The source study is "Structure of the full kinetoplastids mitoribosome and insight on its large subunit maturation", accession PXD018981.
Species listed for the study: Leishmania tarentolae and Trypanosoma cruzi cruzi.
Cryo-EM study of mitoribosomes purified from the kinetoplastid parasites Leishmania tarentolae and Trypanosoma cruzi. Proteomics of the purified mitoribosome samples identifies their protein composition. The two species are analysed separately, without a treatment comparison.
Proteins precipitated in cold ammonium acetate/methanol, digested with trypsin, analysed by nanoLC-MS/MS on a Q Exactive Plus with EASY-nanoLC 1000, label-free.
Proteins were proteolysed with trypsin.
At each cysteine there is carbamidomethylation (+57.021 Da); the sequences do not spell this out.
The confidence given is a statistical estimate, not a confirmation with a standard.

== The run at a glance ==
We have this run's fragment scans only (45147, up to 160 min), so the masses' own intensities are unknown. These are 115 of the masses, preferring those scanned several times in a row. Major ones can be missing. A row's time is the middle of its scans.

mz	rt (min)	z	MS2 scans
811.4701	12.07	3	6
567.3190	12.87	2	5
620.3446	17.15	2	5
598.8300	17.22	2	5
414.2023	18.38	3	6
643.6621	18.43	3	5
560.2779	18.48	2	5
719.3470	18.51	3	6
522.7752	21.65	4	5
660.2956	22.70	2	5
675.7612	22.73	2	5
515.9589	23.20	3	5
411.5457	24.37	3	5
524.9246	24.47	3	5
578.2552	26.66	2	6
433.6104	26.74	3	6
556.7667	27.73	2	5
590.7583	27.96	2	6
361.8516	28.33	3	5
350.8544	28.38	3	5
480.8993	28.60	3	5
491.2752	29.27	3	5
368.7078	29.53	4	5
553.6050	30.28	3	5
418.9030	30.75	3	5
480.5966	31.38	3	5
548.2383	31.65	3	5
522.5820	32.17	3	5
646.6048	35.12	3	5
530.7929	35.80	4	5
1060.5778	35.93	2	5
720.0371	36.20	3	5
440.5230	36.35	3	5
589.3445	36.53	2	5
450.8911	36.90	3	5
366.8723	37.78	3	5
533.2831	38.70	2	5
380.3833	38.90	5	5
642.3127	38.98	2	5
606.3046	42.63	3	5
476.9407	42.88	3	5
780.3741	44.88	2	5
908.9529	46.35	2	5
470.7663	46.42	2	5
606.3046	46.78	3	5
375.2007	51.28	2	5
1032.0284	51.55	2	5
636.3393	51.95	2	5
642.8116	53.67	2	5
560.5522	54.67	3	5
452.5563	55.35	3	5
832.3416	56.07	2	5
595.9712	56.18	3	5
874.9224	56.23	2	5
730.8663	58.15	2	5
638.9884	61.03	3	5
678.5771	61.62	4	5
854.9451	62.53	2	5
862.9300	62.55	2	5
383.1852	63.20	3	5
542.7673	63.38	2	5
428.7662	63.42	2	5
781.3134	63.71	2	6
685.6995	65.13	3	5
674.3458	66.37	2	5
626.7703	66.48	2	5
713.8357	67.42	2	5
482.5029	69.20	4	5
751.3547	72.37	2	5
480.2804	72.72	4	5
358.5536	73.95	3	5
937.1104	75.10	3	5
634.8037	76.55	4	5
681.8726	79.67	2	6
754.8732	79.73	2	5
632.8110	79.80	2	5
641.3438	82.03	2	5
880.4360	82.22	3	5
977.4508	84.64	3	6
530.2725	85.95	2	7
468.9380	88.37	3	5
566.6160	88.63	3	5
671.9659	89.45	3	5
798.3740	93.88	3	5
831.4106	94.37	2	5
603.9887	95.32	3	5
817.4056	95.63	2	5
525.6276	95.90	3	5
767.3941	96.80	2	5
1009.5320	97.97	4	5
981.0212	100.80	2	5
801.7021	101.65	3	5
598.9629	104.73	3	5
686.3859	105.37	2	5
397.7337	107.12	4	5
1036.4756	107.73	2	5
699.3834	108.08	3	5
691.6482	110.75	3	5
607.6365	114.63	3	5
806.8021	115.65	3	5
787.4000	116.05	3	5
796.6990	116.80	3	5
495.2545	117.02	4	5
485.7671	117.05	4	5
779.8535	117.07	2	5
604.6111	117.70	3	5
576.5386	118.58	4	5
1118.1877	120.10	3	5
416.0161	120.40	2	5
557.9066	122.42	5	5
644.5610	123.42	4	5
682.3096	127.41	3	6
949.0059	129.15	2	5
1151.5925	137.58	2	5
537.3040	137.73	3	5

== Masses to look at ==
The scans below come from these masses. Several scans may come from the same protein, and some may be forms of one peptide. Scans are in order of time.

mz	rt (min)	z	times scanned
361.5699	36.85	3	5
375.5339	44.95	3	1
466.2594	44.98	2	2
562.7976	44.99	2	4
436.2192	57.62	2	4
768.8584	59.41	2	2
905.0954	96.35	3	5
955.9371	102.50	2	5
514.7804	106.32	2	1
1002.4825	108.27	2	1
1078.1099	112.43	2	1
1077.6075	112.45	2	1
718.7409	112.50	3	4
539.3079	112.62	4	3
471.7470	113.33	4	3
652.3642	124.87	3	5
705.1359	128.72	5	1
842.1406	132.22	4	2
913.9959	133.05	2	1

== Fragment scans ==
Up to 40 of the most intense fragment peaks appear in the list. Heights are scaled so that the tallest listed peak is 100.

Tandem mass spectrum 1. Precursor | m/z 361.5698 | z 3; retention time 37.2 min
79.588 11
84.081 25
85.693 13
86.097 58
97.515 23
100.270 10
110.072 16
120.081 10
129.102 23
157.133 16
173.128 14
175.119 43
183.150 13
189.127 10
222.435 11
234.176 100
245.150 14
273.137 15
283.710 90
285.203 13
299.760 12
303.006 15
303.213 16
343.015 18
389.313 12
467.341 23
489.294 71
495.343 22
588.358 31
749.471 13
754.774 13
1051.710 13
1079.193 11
Rank 1: RKPLVWKR
Est. probability: 99%
Explained peaks: {"84.081": "Imm-K-NH3", "86.097": "Imm-L/I", "175.119": "y1", "245.150": "y3²⁺", "285.203": "b2", "303.213": "y2", "489.294": "y3", "495.343": "b4", "588.358": "y4"}

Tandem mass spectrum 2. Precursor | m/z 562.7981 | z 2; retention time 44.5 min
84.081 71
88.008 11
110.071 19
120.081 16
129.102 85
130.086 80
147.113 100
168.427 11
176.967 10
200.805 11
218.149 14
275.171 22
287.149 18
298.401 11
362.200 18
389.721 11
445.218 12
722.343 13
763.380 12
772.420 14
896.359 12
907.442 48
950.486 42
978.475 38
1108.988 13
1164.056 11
Rank 1: FRVLCSSGAK
Est. probability: 99%
Explained peaks: {"84.081": "Imm-K-NH3", "120.081": "Imm-F", "129.102": "y1-H2O", "130.086": "y1-NH3", "147.113": "y1", "218.149": "y2", "275.171": "y3", "287.149": "b2-NH3", "362.200": "y4", "445.218": "b8-H2O²⁺", "722.343": "y7", "763.380": "b6", "907.442": "b8", "950.486": "a9", "978.475": "b9"}

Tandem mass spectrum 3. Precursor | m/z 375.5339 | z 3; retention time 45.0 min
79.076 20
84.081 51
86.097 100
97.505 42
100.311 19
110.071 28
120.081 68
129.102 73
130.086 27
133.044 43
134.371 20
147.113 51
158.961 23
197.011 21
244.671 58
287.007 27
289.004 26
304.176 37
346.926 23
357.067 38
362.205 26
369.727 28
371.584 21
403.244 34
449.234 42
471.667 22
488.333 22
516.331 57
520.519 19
Rank 1: FRVLCSSGAK
Est. probability: 99%
Explained peaks: {"84.081": "Imm-K-NH3", "86.097": "Imm-L/I", "120.081": "Imm-F", "129.102": "y1-H2O", "130.086": "y1-NH3", "133.044": "Imm-C(cam)", "147.113": "y1", "304.176": "b2", "362.205": "y4", "403.244": "b3", "449.234": "y5", "488.333": "a4", "516.331": "b4"}

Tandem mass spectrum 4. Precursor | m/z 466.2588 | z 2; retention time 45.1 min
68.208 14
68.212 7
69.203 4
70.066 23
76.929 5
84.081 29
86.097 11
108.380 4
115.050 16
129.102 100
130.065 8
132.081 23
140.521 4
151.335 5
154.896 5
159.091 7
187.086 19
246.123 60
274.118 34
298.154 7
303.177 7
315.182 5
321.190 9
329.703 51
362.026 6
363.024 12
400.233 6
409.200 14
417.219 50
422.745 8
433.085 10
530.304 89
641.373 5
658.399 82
Rank 1: SWKINAGR
Est. probability: 95%
Explained peaks: {"84.081": "Imm-K-NH3", "86.097": "Imm-L/I", "159.091": "Imm-W", "246.123": "a2", "274.118": "b2", "303.177": "y3", "315.182": "int(WK)", "321.190": "y6-NH3²⁺", "329.703": "y6²⁺", "417.219": "y4", "422.745": "y7²⁺", "530.304": "y5", "641.373": "y6-NH3", "658.399": "y6"}

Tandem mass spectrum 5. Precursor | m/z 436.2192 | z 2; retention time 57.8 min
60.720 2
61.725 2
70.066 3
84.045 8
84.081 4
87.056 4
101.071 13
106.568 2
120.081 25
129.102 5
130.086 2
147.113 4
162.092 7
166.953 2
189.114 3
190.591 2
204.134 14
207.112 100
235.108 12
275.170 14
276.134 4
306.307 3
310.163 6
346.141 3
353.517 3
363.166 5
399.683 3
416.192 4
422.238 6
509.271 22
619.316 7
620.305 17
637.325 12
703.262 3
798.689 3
Rank 1: SFQSFAGK
Est. probability: 99%
Explained peaks: {"84.045": "Imm-Q-NH3", "84.081": "Imm-K-NH3", "101.071": "Imm-Q", "120.081": "Imm-F", "129.102": "y1-H2O", "130.086": "y1-NH3", "147.113": "y1", "204.134": "y2", "207.112": "a2", "235.108": "b2", "275.170": "y3", "276.134": "int(FQ)", "310.163": "y6-H2O²⁺", "346.141": "b3-NH3", "363.166": "b3", "422.238": "y4", "509.271": "y5", "619.316": "y6-H2O", "620.305": "y6-NH3", "637.325": "y6"}

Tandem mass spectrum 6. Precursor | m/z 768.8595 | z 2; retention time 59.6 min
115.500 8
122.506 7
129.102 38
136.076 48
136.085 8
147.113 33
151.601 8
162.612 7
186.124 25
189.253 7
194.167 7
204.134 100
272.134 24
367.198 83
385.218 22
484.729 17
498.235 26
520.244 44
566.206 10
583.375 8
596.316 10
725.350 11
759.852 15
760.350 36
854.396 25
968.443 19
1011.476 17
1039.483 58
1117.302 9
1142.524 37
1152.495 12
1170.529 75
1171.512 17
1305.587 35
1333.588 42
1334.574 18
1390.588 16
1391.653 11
Rank 1: RDIPNEENAMYGK
Est. probability: 99%
Explained peaks: {"129.102": "y1-H2O", "136.076": "Imm-Y", "147.113": "y1", "186.124": "y2-H2O", "204.134": "y2", "272.134": "b2", "367.198": "y3", "385.218": "b3", "484.729": "b8²⁺", "498.235": "y4", "520.244": "b9²⁺", "596.316": "b5", "725.350": "b6", "759.852": "prec-H2O²⁺", "760.350": "prec-NH3²⁺", "854.396": "b7", "968.443": "b8", "1039.483": "b9", "1142.524": "a10", "1152.495": "y10", "1170.529": "b10", "1305.587": "a11", "1333.588": "b11", "1390.588": "b12"}

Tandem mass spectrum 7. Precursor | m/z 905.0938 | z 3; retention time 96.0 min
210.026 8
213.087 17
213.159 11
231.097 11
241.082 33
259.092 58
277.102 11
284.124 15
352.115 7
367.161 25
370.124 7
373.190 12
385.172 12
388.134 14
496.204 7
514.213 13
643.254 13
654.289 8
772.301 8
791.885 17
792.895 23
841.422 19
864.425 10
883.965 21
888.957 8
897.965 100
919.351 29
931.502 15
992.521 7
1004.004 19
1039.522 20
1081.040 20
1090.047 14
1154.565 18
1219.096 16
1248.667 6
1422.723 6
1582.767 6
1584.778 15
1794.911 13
Rank 1: VLCSSGAKKPPSGWEPIPDATEEEE
Est. probability: 90%
Explained peaks: {"213.087": "int(PD)", "213.159": "b2", "231.097": "int(TE)", "259.092": "y2-H2O", "277.102": "y2", "284.124": "int(PDA)", "373.190": "b3", "385.172": "int(PDAT)", "388.134": "y3-H2O", "514.213": "int(PDATE)", "643.254": "int(PDATEE)", "654.289": "int(PPSGWE)", "792.895": "b15²⁺", "841.422": "b16²⁺", "888.957": "b17-H2O²⁺", "897.965": "b17²⁺", "919.351": "y8", "931.502": "b9", "1004.004": "b19²⁺", "1039.522": "b20²⁺", "1081.040": "b21-H2O²⁺", "1090.047": "b21²⁺", "1154.565": "b22²⁺", "1219.096": "b23²⁺", "1584.778": "b15", "1794.911": "b17"}

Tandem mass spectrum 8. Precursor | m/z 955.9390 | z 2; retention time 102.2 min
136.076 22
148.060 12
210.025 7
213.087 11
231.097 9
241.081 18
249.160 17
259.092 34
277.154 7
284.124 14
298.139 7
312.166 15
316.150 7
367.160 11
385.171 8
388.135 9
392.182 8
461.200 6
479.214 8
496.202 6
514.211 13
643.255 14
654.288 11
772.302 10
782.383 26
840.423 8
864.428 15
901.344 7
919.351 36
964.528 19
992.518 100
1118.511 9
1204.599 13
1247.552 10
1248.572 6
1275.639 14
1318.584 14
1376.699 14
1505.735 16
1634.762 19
Against scan 7, this peptide measures about 802.40 Da lighter. Shared peaks include scan 7's y8. Shifted by that mass: that scan's b15 to 782.383 (b7 here), b17 to 992.518 (b9 here).
Rank 1: KPPSGWEPIPDATEEEE
Est. probability: 99%
Explained peaks: {"148.060": "y1", "213.087": "int(PD)", "231.097": "int(TE)", "259.092": "y2-H2O", "284.124": "int(PDA)", "385.171": "int(PDAT)", "388.135": "y3-H2O", "514.211": "int(PDATE)", "643.255": "int(PDATEE)", "654.288": "int(PPSGWE)", "782.383": "b7", "901.344": "y8-H2O", "919.351": "y8", "964.528": "a9", "992.518": "b9", "1204.599": "b11", "1275.639": "b12", "1505.735": "b14", "1634.762": "b15"}

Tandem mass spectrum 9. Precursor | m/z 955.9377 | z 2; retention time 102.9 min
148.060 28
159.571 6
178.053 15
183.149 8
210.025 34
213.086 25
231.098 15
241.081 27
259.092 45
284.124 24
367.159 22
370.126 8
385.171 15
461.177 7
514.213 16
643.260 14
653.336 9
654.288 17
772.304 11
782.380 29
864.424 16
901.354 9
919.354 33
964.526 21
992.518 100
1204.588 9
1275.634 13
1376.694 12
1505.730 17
The same precursor as scan 8. The peaks in common include scan 8's b7, b9, b11, b12, b14, y1 and y8.
Rank 1: KPPSGWEPIPDATEEEE
Est. probability: 99%
Explained peaks: {"148.060": "y1", "213.086": "int(PD)", "231.098": "int(TE)", "259.092": "y2-H2O", "284.124": "int(PDA)", "385.171": "int(PDAT)", "514.213": "int(PDATE)", "643.260": "int(PDATEE)", "653.336": "b6", "654.288": "int(PPSGWE)", "782.380": "b7", "901.354": "y8-H2O", "919.354": "y8", "964.526": "a9", "992.518": "b9", "1204.588": "b11", "1275.634": "b12", "1376.694": "b13", "1505.730": "b14"}

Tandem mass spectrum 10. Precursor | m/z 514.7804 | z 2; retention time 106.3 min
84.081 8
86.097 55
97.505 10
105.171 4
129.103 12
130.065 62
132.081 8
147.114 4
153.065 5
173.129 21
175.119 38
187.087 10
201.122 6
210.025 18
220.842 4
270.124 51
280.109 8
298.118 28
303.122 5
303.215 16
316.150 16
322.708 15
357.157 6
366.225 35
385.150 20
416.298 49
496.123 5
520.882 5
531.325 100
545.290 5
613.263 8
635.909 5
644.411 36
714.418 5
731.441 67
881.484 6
Rank 1: [Gln->pyro-Glu]-QWSLDLKR
Est. probability: 99%
Explained peaks: {"84.081": "Imm-K-NH3", "86.097": "Imm-L/I", "173.129": "int(SL-CO)", "175.119": "y1", "201.122": "int(SL)", "270.124": "a2", "280.109": "b2-H2O", "298.118": "b2", "303.215": "y2", "316.150": "int(SLD)", "322.708": "y5²⁺", "357.157": "a3", "366.225": "y6²⁺", "385.150": "b3", "416.298": "y3", "531.325": "y4", "613.263": "b5", "644.411": "y5", "714.418": "y6-NH3", "731.441": "y6"}

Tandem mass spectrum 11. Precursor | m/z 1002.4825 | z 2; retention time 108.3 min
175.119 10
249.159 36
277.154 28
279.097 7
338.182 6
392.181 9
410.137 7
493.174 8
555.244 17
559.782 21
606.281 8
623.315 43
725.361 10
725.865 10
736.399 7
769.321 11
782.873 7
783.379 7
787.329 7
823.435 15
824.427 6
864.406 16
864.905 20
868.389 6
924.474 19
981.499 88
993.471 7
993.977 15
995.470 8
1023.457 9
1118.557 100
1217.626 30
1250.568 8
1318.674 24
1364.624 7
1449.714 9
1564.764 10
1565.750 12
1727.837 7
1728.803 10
Rank 1: YLYDMTVHGTSLPSTYR
Est. probability: 99%
Explained peaks: {"175.119": "y1", "249.159": "a2", "277.154": "b2", "279.097": "int(YD)", "338.182": "y2", "392.181": "int(LYD)", "410.137": "int(YDM)", "555.244": "b4", "559.782": "y10²⁺", "623.315": "y5", "725.361": "y13²⁺", "725.865": "y13²⁺+i", "736.399": "y6", "769.321": "b6-H2O", "782.873": "y14²⁺", "783.379": "y14²⁺+i", "787.329": "b6", "823.435": "y7", "864.406": "y15²⁺", "864.905": "y15²⁺+i", "868.389": "b7-H2O", "924.474": "y8", "981.499": "y9", "993.471": "prec-H2O²⁺", "993.977": "prec-H2O²⁺+i", "995.470": "a8", "1023.457": "b8", "1118.557": "y10", "1217.626": "y11", "1318.674": "y12", "1449.714": "y13"}

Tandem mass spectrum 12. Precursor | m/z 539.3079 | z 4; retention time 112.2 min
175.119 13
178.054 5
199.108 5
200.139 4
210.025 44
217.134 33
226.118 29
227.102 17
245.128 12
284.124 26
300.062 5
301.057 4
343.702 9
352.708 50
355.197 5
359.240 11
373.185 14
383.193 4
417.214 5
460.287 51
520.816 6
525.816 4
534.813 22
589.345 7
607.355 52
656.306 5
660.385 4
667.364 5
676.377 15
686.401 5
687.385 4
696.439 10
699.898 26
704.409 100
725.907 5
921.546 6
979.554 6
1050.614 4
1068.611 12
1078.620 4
Rank 1: AKKGPLTPQFPEGVPFTAIR
Est. probability: 99%
Explained peaks: {"175.119": "y1", "199.108": "int(TP)", "200.139": "b2", "217.134": "int(FP-CO)", "226.118": "int(PQ)", "227.102": "int(PE)", "245.128": "int(FP)", "284.124": "int(PEG)", "343.702": "y6-H2O²⁺", "352.708": "y6²⁺", "359.240": "y3", "373.185": "int(PQF)", "383.193": "int(PEGV)", "417.214": "int(PFTA)", "460.287": "y4", "534.813": "b10²⁺", "589.345": "y5-H2O", "607.355": "y5", "656.306": "int(PQFPEG)", "667.364": "b13-H2O²⁺", "676.377": "b13²⁺", "686.401": "y6-H2O", "687.385": "y6-NH3", "696.439": "b7", "704.409": "y6", "725.907": "b14²⁺", "921.546": "b9", "1050.614": "b10-H2O", "1068.611": "b10"}

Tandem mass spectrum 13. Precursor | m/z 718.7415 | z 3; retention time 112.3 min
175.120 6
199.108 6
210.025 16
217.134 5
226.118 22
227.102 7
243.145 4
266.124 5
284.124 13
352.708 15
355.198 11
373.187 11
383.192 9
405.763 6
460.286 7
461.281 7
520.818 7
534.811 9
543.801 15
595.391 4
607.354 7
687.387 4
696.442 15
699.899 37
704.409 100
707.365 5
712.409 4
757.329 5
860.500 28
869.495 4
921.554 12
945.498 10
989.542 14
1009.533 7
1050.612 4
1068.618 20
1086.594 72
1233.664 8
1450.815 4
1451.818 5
Same neutral mass as scan 12, at another charge and at about the same time. The peaks in common include that scan's b9, b10, b10²⁺, y1, y4, y5, y6 and y6²⁺.
Rank 1: AKKGPLTPQFPEGVPFTAIR
Est. probability: 99%
Explained peaks: {"175.120": "y1", "199.108": "int(TP)", "226.118": "int(PQ)", "227.102": "int(PE)", "284.124": "int(PEG)", "352.708": "y6²⁺", "373.187": "int(PQF)", "383.192": "int(PEGV)", "460.286": "y4", "461.281": "b9²⁺", "534.811": "b10²⁺", "543.801": "y10²⁺", "595.391": "b6", "607.354": "y5", "687.387": "y6-NH3", "696.442": "b7", "704.409": "y6", "860.500": "y8", "921.554": "b9", "989.542": "y9", "1050.612": "b10-H2O", "1068.618": "b10", "1086.594": "y10", "1233.664": "y11", "1450.815": "b14", "1451.818": "b14+i"}

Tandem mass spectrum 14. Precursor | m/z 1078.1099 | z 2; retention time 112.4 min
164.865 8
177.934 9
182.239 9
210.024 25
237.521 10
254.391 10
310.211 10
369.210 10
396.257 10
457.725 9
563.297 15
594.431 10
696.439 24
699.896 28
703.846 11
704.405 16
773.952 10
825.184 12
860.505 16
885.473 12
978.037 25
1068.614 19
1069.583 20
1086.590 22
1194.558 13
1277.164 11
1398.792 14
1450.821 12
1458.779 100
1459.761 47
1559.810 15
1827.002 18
Rank 1: AKKGPLTPQFPEGVPFTAIR via the M+1 peak
Est. probability: 90%
Explained peaks: {"369.210": "int(GPLT)", "396.257": "int(KGPL)", "696.439": "b7", "704.405": "y6", "860.505": "y8", "885.473": "y16²⁺", "978.037": "y18²⁺", "1068.614": "b10", "1069.583": "y10-NH3", "1086.590": "y10", "1450.821": "b14", "1458.779": "y13", "1559.810": "y14", "1827.002": "y17"}

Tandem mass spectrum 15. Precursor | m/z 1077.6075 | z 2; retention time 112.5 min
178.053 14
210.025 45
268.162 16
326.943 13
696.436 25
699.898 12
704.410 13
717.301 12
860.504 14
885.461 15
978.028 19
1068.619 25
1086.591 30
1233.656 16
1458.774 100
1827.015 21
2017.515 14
Same neutral mass as scan 12, at another charge and at about the same time. Recurring here: scan 12's b7, b10 and y6.
Rank 1: AKKGPLTPQFPEGVPFTAIR
Est. probability: 90%
Explained peaks: {"696.436": "b7", "704.410": "y6", "860.504": "y8", "978.028": "y18²⁺", "1068.619": "b10", "1086.591": "y10", "1233.656": "y11", "1458.774": "y13", "1827.015": "y17"}

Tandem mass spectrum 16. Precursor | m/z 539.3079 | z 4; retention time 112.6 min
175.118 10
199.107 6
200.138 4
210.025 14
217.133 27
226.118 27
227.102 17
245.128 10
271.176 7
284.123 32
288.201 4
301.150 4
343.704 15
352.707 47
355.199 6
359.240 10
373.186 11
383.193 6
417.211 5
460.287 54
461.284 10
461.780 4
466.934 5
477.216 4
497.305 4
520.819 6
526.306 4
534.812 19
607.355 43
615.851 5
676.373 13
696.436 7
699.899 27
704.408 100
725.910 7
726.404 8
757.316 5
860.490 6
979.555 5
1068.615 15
The same precursor as scan 12 and at about the same time. The peaks in common include scan 12's b13²⁺, b14²⁺, y1, y3, y4, y5, y6 and y6²⁺.
Rank 1: AKKGPLTPQFPEGVPFTAIR
Est. probability: 99%
Explained peaks: {"175.118": "y1", "199.107": "int(TP)", "200.138": "b2", "217.133": "int(FP-CO)", "226.118": "int(PQ)", "227.102": "int(PE)", "245.128": "int(FP)", "271.176": "y2-NH3", "284.123": "int(PEG)", "288.201": "y2", "343.704": "y6-H2O²⁺", "352.707": "y6²⁺", "359.240": "y3", "373.186": "int(PQF)", "383.193": "int(PEGV)", "417.211": "int(PFTA)", "460.287": "y4", "461.284": "b9²⁺", "526.306": "b10-NH3²⁺", "534.812": "b10²⁺", "607.355": "y5", "676.373": "b13²⁺", "696.436": "b7", "704.408": "y6", "725.910": "b14²⁺", "860.490": "y8", "1068.615": "b10"}

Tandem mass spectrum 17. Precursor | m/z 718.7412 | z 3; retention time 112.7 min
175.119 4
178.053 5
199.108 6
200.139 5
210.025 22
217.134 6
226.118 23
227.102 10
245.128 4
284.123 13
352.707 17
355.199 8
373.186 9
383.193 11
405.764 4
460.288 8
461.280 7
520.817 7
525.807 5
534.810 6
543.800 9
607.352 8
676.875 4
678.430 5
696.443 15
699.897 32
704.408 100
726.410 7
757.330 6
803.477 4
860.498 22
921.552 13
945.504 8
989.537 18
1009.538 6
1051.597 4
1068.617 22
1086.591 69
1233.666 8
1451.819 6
The same neutral mass as scan 12, at another charge and at about the same time. The peaks in common include scan 12's b9, b10, b10²⁺, y1, y4, y5, y6 and y6²⁺.
Rank 1: AKKGPLTPQFPEGVPFTAIR
Est. probability: 99%
Explained peaks: {"175.119": "y1", "199.108": "int(TP)", "200.139": "b2", "217.134": "int(FP-CO)", "226.118": "int(PQ)", "227.102": "int(PE)", "245.128": "int(FP)", "284.123": "int(PEG)", "352.707": "y6²⁺", "373.186": "int(PQF)", "383.193": "int(PEGV)", "460.288": "y4", "461.280": "b9²⁺", "525.807": "b10-H2O²⁺", "534.810": "b10²⁺", "543.800": "y10²⁺", "607.352": "y5", "678.430": "b7-H2O", "696.443": "b7", "704.408": "y6", "803.477": "y7", "860.498": "y8", "921.552": "b9", "989.537": "y9", "1051.597": "b10-NH3", "1068.617": "b10", "1086.591": "y10", "1233.666": "y11"}

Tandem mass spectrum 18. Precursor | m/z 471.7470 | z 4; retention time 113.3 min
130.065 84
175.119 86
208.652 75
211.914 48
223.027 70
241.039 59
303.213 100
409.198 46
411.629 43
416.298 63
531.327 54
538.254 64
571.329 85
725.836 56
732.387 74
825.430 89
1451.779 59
Relative to scan 10, the neutral mass is about 855.41 Da heavier. The peaks in common include that scan's y1, y2, y3 and y4.
Rank 1: HPWFDRQWSLDLKR
Est. probability: 90%
Explained peaks: {"175.119": "y1", "208.652": "y3²⁺", "303.213": "y2", "416.298": "y3", "531.327": "y4", "725.836": "b11-H2O²⁺", "732.387": "y11²⁺", "825.430": "y12²⁺"}

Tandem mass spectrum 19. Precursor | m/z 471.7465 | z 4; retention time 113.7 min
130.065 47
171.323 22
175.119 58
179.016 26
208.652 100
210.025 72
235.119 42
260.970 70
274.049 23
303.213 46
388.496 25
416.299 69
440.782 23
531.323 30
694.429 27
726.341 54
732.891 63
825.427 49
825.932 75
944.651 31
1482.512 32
Same precursor as scan 18 and at about the same time. Shared peaks include scan 18's y1, y2, y3, y3²⁺, y4 and y12²⁺.
Rank 1: HPWFDRQWSLDLKR
Est. probability: 90%
Explained peaks: {"175.119": "y1", "208.652": "y3²⁺", "235.119": "b2", "303.213": "y2", "416.299": "y3", "531.323": "y4", "825.427": "y12²⁺", "825.932": "y12²⁺+i"}

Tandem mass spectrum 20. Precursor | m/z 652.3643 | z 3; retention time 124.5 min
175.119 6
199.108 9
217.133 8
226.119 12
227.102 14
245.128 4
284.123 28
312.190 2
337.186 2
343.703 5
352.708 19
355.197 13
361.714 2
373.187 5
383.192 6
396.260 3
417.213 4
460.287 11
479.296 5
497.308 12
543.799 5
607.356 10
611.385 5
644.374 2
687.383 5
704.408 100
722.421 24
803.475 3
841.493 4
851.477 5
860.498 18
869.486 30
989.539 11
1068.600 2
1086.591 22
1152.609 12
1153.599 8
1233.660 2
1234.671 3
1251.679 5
Compared with scan 15, the neutral mass is about 199.13 Da lighter. The peaks in common include that scan's y6, y8, y10 and y11. Shifted by that mass: that scan's b7 to 497.308 (b5 here), b10 to 869.486 (b8 here).
Rank 1: KGPLTPQFPEGVPFTAIR
Est. probability: 99%
Explained peaks: {"175.119": "y1", "199.108": "int(TP)", "217.133": "int(FP-CO)", "226.119": "int(PQ)", "227.102": "int(PE)", "245.128": "int(FP)", "284.123": "int(PEG)", "312.190": "int(PLT)", "343.703": "y6-H2O²⁺", "352.708": "y6²⁺", "361.714": "b7²⁺", "373.187": "int(PQF)", "383.192": "int(PEGV)", "396.260": "b4", "417.213": "int(PFTA)", "460.287": "y4", "479.296": "b5-H2O", "497.308": "b5", "543.799": "y10²⁺", "607.356": "y5", "687.383": "y6-NH3", "704.408": "y6", "722.421": "b7", "803.475": "y7", "841.493": "a8", "851.477": "b8-H2O", "860.498": "y8", "869.486": "b8", "989.539": "y9", "1086.591": "y10", "1152.609": "b11", "1233.660": "y11", "1234.671": "y11+i", "1251.679": "b12"}

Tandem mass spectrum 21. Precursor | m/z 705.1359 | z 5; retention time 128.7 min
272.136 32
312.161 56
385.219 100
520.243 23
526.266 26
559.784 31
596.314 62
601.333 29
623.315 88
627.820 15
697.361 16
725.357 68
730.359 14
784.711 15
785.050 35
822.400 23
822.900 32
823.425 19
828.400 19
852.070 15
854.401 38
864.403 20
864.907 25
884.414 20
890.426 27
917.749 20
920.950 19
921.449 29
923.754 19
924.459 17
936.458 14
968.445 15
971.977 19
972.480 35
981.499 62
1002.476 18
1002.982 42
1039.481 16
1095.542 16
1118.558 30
Compared with scan 11, the neutral mass is about 1517.69 Da heavier. The peaks in common include that scan's y5, y7, y9, y10, y10²⁺ and y15²⁺.
Rank 1: RDIPNEENAMYGKYLYDMTVHGTSLPSTYR
Est. probability: 99%
Explained peaks: {"272.136": "b2", "312.161": "y5²⁺", "385.219": "b3", "520.243": "b9²⁺", "526.266": "y4", "559.784": "y10²⁺", "596.314": "b5", "623.315": "y5", "697.361": "a6", "725.357": "b6", "730.359": "y19³⁺", "784.711": "y20³⁺", "785.050": "y20³⁺+i", "823.425": "y7", "828.400": "y21³⁺", "852.070": "y22³⁺", "854.401": "b7", "864.403": "y15²⁺", "864.907": "y15²⁺+i", "920.950": "y16²⁺", "921.449": "y16²⁺+i", "968.445": "b8", "981.499": "y9", "1002.476": "y17²⁺", "1002.982": "y17²⁺+i", "1039.481": "b9", "1118.558": "y10"}

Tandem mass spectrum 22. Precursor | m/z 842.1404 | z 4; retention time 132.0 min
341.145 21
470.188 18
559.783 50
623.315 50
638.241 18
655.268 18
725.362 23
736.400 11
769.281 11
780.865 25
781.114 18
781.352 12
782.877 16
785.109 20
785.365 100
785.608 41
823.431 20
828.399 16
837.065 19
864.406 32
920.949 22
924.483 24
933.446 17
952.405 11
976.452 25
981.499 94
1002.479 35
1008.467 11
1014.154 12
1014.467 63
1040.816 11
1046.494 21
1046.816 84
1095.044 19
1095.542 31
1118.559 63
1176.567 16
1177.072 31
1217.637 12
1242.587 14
Relative to scan 21, the neutral mass is about 156.11 Da lighter. The peaks in common include that scan's y7, y9, y10, y10²⁺, y15²⁺, y16²⁺, y17²⁺ and y21³⁺.
Rank 1: DIPNEENAMYGKYLYDMTVHGTSLPSTYR
Est. probability: 99%
Explained peaks: {"341.145": "int(PNE)", "470.188": "int(PNEE)", "559.783": "y10²⁺", "623.315": "y5", "655.268": "int(PNEENA)", "725.362": "y13²⁺", "736.400": "y6", "782.877": "y14²⁺", "823.431": "y7", "828.399": "y21³⁺", "864.406": "y15²⁺", "920.949": "y16²⁺", "924.483": "y8", "976.452": "b26³⁺", "981.499": "y9", "1002.479": "y17²⁺", "1046.494": "y27³⁺", "1095.044": "y19²⁺", "1095.542": "y19²⁺+i", "1118.559": "y10", "1176.567": "y20²⁺", "1177.072": "y20²⁺+i", "1217.637": "y11"}

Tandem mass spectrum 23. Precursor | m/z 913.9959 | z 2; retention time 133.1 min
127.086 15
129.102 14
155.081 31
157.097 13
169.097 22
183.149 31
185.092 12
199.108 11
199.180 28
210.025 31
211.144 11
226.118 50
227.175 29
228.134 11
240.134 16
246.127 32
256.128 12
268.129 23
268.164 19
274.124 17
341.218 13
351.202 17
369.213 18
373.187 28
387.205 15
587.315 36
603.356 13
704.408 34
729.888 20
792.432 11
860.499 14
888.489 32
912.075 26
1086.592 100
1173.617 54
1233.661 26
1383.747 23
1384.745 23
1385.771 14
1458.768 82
Compared with scan 20, this peptide measures about 128.09 Da lighter. Shared peaks include that scan's y6, y8, y10 and y11. Shifted by that mass: that scan's b4 to 268.164 (b3 here), b5 to 369.213 (b4 here).
Rank 1: GPLTPQFPEGVPFTAIR
Est. probability: 90%
Explained peaks: {"127.086": "a2", "155.081": "b2", "268.164": "b3", "341.218": "a4", "351.202": "b4-H2O", "369.213": "b4", "373.187": "int(PQF)", "704.408": "y6", "729.888": "y13²⁺", "860.499": "y8", "1086.592": "y10", "1233.661": "y11", "1458.768": "y13"}

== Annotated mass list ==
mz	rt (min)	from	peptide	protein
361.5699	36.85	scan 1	RKPLVWKR	Uncharacterized protein (A0A2V2VKQ3)
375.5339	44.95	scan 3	FRVLCSSGAK	Uncharacterized protein (A0A2V2VEA0)
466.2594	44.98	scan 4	SWKINAGR	Uncharacterized protein (A0A2V2VKQ3)
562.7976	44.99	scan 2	FRVLCSSGAK	Uncharacterized protein (A0A2V2VEA0)
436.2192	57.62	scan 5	SFQSFAGK	Uncharacterized protein (A0A2V2VKQ3)
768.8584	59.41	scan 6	RDIPNEENAMYGK	Uncharacterized protein (A0A2V2VEA0)
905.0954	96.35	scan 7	VLCSSGAKKPPSGWEPIPDATEEEE	Uncharacterized protein (A0A2V2VEA0)
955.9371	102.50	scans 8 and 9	KPPSGWEPIPDATEEEE	Uncharacterized protein (A0A2V2VEA0)
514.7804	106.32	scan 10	[Gln->pyro-Glu]-QWSLDLKR	Uncharacterized protein (A0A2V2VKQ3)
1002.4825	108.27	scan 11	YLYDMTVHGTSLPSTYR	Uncharacterized protein (A0A2V2VEA0)
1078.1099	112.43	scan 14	AKKGPLTPQFPEGVPFTAIR via the M+1 peak	Uncharacterized protein (A0A2V2VKQ3)
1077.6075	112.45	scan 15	AKKGPLTPQFPEGVPFTAIR	Uncharacterized protein (A0A2V2VKQ3)
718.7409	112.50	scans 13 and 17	AKKGPLTPQFPEGVPFTAIR	Uncharacterized protein (A0A2V2VKQ3)
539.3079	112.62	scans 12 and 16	AKKGPLTPQFPEGVPFTAIR	Uncharacterized protein (A0A2V2VKQ3)
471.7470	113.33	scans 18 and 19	HPWFDRQWSLDLKR	Uncharacterized protein (A0A2V2VKQ3)
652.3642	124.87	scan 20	KGPLTPQFPEGVPFTAIR	Uncharacterized protein (A0A2V2VKQ3)
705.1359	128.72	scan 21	RDIPNEENAMYGKYLYDMTVHGTSLPSTYR	Uncharacterized protein (A0A2V2VEA0)
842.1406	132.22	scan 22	DIPNEENAMYGKYLYDMTVHGTSLPSTYR	Uncharacterized protein (A0A2V2VEA0)
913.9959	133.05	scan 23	GPLTPQFPEGVPFTAIR	Uncharacterized protein (A0A2V2VKQ3)

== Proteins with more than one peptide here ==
- Scans 1, 4, 5, 10, 12, 13, 14, 15, 16, 17, 18, 19, 20 and 23: 8 peptides of Uncharacterized protein (C4B63_17g129c, A0A2V2VKQ3, Trypanosoma cruzi). These scans cover residues 68-75 and 77-126 of its 142 residues.
- Scans 2, 3, 6, 7, 8, 9, 11, 21 and 22: 7 peptides of Uncharacterized protein (C3747_276g19, A0A2V2VEA0, Trypanosoma cruzi). These scans cover residues 105-134 and 154-180 of its 180 residues.